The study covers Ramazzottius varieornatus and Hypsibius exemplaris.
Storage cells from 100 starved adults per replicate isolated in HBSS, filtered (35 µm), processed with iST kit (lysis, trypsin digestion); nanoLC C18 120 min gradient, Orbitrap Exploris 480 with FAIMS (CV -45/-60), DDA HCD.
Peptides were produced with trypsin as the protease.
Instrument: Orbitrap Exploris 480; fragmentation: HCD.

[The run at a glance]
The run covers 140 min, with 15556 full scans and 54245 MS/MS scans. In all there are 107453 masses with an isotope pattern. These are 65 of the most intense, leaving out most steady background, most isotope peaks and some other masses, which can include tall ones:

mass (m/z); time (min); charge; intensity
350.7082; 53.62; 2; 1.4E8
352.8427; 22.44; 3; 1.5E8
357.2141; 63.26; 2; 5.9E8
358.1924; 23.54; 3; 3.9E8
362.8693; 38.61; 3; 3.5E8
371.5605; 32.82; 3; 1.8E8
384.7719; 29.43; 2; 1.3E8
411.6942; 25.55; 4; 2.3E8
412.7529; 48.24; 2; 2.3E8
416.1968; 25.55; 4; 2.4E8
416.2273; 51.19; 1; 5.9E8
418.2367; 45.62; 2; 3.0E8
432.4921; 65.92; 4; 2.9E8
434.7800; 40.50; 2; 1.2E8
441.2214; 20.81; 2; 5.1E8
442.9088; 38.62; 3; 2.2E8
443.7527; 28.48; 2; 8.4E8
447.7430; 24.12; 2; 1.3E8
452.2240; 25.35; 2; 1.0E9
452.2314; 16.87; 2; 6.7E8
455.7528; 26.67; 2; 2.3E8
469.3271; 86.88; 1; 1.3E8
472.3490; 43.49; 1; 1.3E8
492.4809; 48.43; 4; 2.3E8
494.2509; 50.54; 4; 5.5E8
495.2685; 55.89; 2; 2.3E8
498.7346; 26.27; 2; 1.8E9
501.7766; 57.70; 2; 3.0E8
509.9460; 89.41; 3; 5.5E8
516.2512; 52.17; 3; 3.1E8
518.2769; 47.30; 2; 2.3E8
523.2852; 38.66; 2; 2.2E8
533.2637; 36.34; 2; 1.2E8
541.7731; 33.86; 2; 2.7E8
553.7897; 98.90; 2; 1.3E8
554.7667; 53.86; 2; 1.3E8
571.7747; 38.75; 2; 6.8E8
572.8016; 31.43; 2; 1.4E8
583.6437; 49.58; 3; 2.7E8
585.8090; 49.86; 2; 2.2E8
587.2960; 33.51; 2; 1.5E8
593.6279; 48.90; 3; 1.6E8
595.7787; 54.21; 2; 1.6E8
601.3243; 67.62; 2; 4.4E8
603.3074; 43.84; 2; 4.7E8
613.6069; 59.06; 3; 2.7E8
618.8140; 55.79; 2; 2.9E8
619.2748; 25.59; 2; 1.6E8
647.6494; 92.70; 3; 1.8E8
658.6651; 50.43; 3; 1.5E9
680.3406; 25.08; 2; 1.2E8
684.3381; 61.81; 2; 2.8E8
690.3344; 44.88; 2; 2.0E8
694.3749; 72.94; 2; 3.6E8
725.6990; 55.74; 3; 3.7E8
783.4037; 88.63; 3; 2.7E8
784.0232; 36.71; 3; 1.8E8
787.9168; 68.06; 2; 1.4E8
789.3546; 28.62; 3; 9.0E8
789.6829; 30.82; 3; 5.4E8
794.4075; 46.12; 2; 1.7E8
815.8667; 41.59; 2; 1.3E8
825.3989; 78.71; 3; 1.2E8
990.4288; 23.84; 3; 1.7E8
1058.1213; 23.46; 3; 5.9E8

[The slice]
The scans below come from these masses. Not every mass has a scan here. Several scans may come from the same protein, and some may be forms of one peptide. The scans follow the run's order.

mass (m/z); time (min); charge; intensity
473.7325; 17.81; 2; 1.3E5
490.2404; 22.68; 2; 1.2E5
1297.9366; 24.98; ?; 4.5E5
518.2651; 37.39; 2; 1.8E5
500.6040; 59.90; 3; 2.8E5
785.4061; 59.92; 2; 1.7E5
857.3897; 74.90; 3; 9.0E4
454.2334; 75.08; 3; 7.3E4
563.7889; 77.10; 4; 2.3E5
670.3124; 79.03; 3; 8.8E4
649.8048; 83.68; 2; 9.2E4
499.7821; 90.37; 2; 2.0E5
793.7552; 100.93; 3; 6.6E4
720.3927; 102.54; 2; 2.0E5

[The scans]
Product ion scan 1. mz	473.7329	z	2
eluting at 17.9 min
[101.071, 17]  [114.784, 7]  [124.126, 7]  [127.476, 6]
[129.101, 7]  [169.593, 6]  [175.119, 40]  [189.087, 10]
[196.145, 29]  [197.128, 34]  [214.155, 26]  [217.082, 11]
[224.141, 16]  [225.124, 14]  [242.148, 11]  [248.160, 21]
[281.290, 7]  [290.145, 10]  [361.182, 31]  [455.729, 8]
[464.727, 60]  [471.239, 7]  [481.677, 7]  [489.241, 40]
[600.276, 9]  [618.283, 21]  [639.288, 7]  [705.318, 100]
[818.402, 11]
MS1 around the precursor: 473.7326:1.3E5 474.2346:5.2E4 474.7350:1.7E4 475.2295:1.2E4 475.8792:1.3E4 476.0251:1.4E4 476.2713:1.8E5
Labelled peaks: 705.318 y6 | 464.727 parent-18^2+ | 175.119 y1 | 489.241 y4 | 361.182 y3 | 214.155 a2 | 618.283 y5 | 101.071 a1 | 224.141 b2-18 | 225.124 b2-17 | 242.148 b2 | 217.082 internal SE | 818.402 y7 | 189.087 internal SE-28 | 290.145 y2 | 600.276 y5-18 | 471.239 y4-18
Candidates, best first: {"QLSEQADR": "very strong"}

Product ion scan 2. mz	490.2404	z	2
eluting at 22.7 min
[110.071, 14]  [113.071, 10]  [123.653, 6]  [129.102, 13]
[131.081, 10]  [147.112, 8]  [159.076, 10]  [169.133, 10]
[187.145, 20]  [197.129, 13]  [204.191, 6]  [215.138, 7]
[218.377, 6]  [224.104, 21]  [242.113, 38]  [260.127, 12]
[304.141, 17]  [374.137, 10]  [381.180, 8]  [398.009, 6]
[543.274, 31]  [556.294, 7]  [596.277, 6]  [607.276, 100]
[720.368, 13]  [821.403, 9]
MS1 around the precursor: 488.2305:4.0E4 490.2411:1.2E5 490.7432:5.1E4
Labelled peaks: 607.276 y5 | 242.113 b3-18 | 543.274 y5-64 | 187.145 internal TL-28 | 304.141 y5^2+ | 129.102 y1-18 | 197.129 internal TL-18 | 260.127 b3 | 159.076 b2 | 374.137 internal PEM[+15.9949] | 131.081 a2 | 821.403 y7 | 381.180 y3 | 147.112 y1 | 215.138 internal TL
Candidates, best first: {"ASTLPEM[+15.9949]SK": "moderate"}

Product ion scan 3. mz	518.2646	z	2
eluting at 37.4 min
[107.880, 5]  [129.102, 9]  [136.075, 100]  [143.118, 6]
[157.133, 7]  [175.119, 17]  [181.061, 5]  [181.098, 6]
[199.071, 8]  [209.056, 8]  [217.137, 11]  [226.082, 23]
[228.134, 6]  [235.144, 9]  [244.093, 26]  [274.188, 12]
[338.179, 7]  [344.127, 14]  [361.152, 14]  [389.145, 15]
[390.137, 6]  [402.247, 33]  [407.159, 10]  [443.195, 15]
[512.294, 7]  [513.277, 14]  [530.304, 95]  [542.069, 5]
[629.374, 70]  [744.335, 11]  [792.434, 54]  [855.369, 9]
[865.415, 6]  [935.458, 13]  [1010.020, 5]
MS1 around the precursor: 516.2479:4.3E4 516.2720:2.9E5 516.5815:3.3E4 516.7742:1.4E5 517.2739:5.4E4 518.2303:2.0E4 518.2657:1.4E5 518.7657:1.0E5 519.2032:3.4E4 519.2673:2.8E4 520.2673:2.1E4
Labelled peaks: 136.075 Imm-Y | 530.304 y4 | 629.374 y5 | 792.434 y6 | 402.247 y3 | 244.093 b2 | 226.082 b2-18 | 175.119 y1 | 389.145 b3-18 | 513.277 y4-17 | 274.188 y2 | 744.335 b6-18 | 407.159 b3 | 512.294 y4-18 | 228.134 internal VQ
Candidates, best first: {"ENYVQQVR": "very strong"}

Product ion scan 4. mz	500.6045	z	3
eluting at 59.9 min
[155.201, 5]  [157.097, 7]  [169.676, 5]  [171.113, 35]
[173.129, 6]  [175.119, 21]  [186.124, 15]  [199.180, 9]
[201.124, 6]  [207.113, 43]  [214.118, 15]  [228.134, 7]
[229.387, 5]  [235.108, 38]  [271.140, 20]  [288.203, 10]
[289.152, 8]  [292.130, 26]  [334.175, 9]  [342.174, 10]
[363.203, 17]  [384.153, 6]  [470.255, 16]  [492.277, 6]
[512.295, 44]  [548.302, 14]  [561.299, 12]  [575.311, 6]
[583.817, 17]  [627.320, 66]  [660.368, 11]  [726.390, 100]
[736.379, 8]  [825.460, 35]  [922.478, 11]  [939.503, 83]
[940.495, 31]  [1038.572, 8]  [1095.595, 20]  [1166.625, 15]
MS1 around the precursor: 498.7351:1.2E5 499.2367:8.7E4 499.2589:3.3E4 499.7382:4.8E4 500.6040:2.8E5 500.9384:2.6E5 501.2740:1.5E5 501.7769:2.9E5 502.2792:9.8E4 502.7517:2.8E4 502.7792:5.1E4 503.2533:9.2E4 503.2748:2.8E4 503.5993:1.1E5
Labelled peaks: 726.390 y6 | 939.503 y8 | 627.320 y5 | 512.295 y4 | 207.113 internal AY-28 | 235.108 internal AY | 171.113 b2 | 825.460 y7 | 292.130 internal YAG | 175.119 y1 | 271.140 internal GVN | 1095.595 y10 | 583.817 y11^2+ | 470.255 y8^2+ | 186.124 internal VN-28 | 1166.625 y11 | 214.118 internal VN | 548.302 y10^2+ | 561.299 b6 | 922.478 y8-17 | 288.203 y2 | 334.175 b3 | 1038.572 y9 | 157.097 internal GV | 228.134 internal AGV | 575.311 y11-17^2+
Candidates, best first: {"VAYAGVNVVDSHIR": "very strong"}

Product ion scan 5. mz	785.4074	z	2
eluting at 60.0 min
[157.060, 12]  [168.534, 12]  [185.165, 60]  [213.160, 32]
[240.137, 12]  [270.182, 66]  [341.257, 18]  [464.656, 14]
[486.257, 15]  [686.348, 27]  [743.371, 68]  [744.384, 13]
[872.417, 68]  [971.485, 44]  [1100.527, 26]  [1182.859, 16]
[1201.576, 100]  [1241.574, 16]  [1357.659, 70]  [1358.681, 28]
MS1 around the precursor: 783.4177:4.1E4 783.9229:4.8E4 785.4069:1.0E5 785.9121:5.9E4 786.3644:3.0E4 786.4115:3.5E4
Labelled peaks: 1201.576 y11 | 1357.659 y13 | 743.371 y7 | 872.417 y8 | 270.182 b3 | 185.165 a2 | 971.485 y9 | 213.160 b2 | 686.348 y6 | 1100.527 y10
Candidates, best first: {"IVGVTEVEGPSTPER": "very strong"}

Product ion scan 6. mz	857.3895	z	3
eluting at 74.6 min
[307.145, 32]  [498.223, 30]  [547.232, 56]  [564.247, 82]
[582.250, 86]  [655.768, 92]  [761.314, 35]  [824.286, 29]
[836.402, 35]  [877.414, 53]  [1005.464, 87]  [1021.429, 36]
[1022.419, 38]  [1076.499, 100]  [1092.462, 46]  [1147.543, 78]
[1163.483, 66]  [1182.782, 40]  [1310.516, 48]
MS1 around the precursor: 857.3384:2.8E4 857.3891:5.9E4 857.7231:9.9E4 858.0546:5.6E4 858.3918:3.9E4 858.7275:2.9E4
Labelled peaks: 1076.499 y9 | 655.768 b12^2+ | 1005.464 y8 | 582.250 b11^2+ | 564.247 y4 | 1147.543 y10 | 1163.483 b11 | 877.414 y7 | 1310.516 b12 | 1092.462 b10 | 1021.429 b9 | 761.314 b7 | 307.145 y2
Candidates, best first: {"ADRDESSPYAAM[+15.9949]LAAQDVVEQC[+57.0215]K": "very strong"}

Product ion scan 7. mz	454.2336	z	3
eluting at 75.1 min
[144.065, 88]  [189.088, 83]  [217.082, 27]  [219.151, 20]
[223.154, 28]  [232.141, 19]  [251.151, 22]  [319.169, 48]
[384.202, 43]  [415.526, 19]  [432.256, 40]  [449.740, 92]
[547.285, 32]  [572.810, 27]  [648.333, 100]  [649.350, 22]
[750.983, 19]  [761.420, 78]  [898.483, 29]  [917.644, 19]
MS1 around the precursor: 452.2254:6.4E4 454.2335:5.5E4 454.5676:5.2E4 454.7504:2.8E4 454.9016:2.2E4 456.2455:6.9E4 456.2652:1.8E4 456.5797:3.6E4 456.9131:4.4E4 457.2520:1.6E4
Labelled peaks: 648.333 y6 | 449.740 y8^2+ | 189.088 a2 | 761.420 y7 | 319.169 y3 | 384.202 internal FVH | 432.256 y4 | 547.285 y5 | 898.483 y8 | 223.154 internal HI-28 | 572.810 y10^2+ | 217.082 b2 | 251.151 internal HI | 232.141 y2
Candidates, best first: {"DTFVHITDLSGR": "very strong"}

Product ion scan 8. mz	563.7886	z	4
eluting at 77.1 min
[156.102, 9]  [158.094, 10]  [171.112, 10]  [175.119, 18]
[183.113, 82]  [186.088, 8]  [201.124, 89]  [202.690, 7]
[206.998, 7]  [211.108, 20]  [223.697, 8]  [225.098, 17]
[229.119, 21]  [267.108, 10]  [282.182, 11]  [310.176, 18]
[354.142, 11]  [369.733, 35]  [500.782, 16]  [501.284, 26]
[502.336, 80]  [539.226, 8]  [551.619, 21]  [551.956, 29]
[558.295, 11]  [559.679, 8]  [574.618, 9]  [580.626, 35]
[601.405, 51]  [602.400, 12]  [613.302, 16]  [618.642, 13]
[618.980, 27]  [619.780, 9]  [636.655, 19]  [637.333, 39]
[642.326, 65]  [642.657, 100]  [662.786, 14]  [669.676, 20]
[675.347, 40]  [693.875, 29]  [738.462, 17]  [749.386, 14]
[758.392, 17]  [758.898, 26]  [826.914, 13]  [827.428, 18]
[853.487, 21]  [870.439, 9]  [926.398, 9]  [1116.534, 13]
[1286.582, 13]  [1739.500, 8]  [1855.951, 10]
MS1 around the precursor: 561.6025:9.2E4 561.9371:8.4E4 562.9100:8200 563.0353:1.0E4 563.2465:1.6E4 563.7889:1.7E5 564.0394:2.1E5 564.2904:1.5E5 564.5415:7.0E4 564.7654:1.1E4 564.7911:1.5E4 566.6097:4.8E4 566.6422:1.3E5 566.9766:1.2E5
Labelled peaks: 642.657 y17^3+ M+1 | 201.124 a2 | 502.336 y4 | 642.326 y17^3+ | 601.405 y5 | 675.347 y18^3+ | 637.333 y11^2+ | 369.733 y6^2+ | 580.626 y15^3+ | 551.956 y14^3+ M+1 | 693.875 y12^2+ | 618.980 y16^3+ M+1 | 758.898 y13^2+ M+1 | 853.487 y7 | 551.619 y14^3+ | 229.119 b2 | 211.108 b2-18 | 175.119 y1 | 310.176 b3-18 | 738.462 y6 | 225.098 internal SH | 758.392 y13^2+ | 500.782 y8^2+ | 749.386 y13-18^2+ | 618.642 y16^3+ | 826.914 y14^2+ | 558.295 y9^2+ | 354.142 internal SHE | 267.108 internal HE | 158.094 y1-17 | 171.112 internal VA | 870.439 y15^2+ | 186.088 internal AN
Candidates, best first: {"EVVANSHELGTDFDHVTILR": "very strong"}

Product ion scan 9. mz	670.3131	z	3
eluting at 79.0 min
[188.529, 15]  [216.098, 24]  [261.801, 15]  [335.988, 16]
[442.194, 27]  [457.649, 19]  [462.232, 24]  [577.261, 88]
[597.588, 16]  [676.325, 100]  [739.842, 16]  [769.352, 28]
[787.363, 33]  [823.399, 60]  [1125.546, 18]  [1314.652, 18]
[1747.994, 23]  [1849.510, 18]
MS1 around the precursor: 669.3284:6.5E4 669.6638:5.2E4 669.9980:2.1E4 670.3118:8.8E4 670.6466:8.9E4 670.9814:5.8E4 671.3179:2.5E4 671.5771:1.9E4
Labelled peaks: 676.325 y6 | 577.261 y5 | 823.399 y7 | 787.363 b7 | 769.352 b7-18 | 442.194 b4 | 462.232 y4 | 216.098 internal NT
Candidates, best first: {"TPNEPFTPSNTFVDESAR": "strong"}

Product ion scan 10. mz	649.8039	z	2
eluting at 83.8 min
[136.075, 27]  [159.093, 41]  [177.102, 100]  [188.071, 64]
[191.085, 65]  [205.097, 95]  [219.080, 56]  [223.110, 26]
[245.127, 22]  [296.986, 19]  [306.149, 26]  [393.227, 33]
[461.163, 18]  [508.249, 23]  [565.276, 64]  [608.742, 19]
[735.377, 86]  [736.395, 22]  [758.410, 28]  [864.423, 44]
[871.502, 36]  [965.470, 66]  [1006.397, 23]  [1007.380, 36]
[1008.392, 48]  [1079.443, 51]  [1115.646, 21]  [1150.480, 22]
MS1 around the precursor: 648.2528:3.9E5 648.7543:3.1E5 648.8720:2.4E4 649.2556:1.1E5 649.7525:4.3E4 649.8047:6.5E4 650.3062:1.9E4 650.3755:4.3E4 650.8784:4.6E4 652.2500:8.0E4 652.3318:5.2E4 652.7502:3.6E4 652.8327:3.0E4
Labelled peaks: no assignments
Candidates, best first: no confident match

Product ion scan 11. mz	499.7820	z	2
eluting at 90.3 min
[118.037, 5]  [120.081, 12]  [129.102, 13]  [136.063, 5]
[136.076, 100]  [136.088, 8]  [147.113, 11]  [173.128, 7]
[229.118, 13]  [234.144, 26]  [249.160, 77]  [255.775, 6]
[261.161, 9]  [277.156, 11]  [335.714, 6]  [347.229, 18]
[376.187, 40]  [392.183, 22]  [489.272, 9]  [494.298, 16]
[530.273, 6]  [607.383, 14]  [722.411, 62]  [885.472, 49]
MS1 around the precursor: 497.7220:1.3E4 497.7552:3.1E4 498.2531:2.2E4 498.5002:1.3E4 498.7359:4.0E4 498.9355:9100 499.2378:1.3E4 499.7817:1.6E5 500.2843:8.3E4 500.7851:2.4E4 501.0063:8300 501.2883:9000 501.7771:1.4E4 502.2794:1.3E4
Labelled peaks: 136.076 Imm-Y | 249.160 a2 | 722.411 y6 | 885.472 y7 | 376.187 internal DIF | 234.144 y2 | 392.183 b3 | 347.229 y3 | 494.298 y4 | 607.383 y5 | 129.102 y1-18 | 229.118 internal DI | 120.081 Imm-F | 277.156 b2 | 147.113 y1 | 489.272 internal DIFL | 261.161 internal IF
Candidates, best first: {"LYDIFLSK": "very strong"}

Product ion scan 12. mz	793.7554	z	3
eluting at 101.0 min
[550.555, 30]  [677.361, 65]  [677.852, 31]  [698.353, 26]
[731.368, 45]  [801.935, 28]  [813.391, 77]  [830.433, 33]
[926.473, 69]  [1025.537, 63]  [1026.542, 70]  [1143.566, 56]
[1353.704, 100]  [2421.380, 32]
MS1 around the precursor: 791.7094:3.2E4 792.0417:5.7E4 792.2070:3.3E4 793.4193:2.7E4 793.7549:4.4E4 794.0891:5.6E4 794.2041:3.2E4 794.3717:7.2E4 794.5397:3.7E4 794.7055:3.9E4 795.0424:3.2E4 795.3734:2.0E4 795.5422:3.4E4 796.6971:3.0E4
Labelled peaks: 1353.704 y12 | 813.391 b7 | 1026.542 y18-17^2+ | 926.473 b8 | 677.361 y12^2+ | 1025.537 b9 | 1143.566 y10 | 731.368 y6 | 830.433 y7 | 698.353 b6
Candidates, best first: {"HATFIQDLVPLGQQVEGIQER as its M+1 isotope": "strong"}

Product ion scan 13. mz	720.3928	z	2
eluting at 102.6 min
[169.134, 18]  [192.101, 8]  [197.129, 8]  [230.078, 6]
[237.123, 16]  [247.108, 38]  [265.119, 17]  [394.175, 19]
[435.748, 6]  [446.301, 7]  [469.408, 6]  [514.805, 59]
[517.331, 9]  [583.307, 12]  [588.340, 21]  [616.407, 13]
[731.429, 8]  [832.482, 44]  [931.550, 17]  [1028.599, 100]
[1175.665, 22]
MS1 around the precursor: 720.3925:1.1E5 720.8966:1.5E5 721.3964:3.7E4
Labelled peaks: 1028.599 y10 | 514.805 y10^2+ | 832.482 y8 | 247.108 b2-18 | 1175.665 y11 | 588.340 y11^2+ | 394.175 b3-18 | 169.134 internal PV-28 | 931.550 y9 | 265.119 b2 | 237.123 a2 | 616.407 y6 | 583.307 internal PVTDVA | 517.331 y5 | 197.129 internal PV | 731.429 y7 | 446.301 y4
Candidates, best first: {"YTFPVTDVASVLK": "very strong"}

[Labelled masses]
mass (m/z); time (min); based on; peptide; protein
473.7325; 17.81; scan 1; QLSEQADR; Spectrin beta chain (A0A1D1VWP1)
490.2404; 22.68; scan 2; ASTLPEM[+15.9949]SK (uncertain); Spectrin beta chain (A0A1D1VWP1), if the peptide is right
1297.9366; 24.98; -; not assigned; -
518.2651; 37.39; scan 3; ENYVQQVR; Enoyl reductase (ER) domain-containing protein (A0A1D1W087)
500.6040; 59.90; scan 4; VAYAGVNVVDSHIR; Enoyl reductase (ER) domain-containing protein (A0A1D1W087)
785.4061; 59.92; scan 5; IVGVTEVEGPSTPER; Spectrin beta chain (A0A1D1VWP1)
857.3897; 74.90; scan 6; ADRDESSPYAAM[+15.9949]LAAQDVVEQC[+57.0215]K; 40S ribosomal protein S14 (A0A1D1V7B6)
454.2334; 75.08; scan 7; DTFVHITDLSGR; 40S ribosomal protein S14 (A0A1D1V7B6)
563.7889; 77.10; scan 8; EVVANSHELGTDFDHVTILR; Spectrin beta chain (A0A1D1VWP1)
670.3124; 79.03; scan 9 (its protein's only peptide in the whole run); TPNEPFTPSNTFVDESAR; DHHA2 domain-containing protein (A0A1D1UYU9) (rests on one peptide)
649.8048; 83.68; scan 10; not assigned; -
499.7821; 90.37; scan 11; LYDIFLSK; Succinate--CoA ligase [ADP-forming] subunit beta, mitochondrial (A0A1D1UPR0)
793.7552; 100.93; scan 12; HATFIQDLVPLGQQVEGIQER as its M+1 isotope; Spectrin beta chain (A0A1D1VWP1)
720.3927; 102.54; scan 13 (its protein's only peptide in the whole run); YTFPVTDVASVLK; Uncharacterized protein (A0A1D1V463) (rests on one peptide)

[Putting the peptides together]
- Scans 1, 5, 8 and 12: 4 peptides of Spectrin beta chain (RvY_15494-1, A0A1D1VWP1). These scans cover residues 1685-1692, 1753-1772, 1881-1901 and 2177-2191 of its 2368 residues. Scan 2 may belong here too.
- Scans 3 and 4: 2 peptides of Enoyl reductase (ER) domain-containing protein (RvY_16575-1, A0A1D1W087). These scans cover residues 47-60 and 212-219 of its 340 residues.
- Scans 6 and 7: 2 peptides of 40S ribosomal protein S14 (RvY_07166-1, A0A1D1V7B6). These scans cover residues 40-51 and 65-87 of its 152 residues.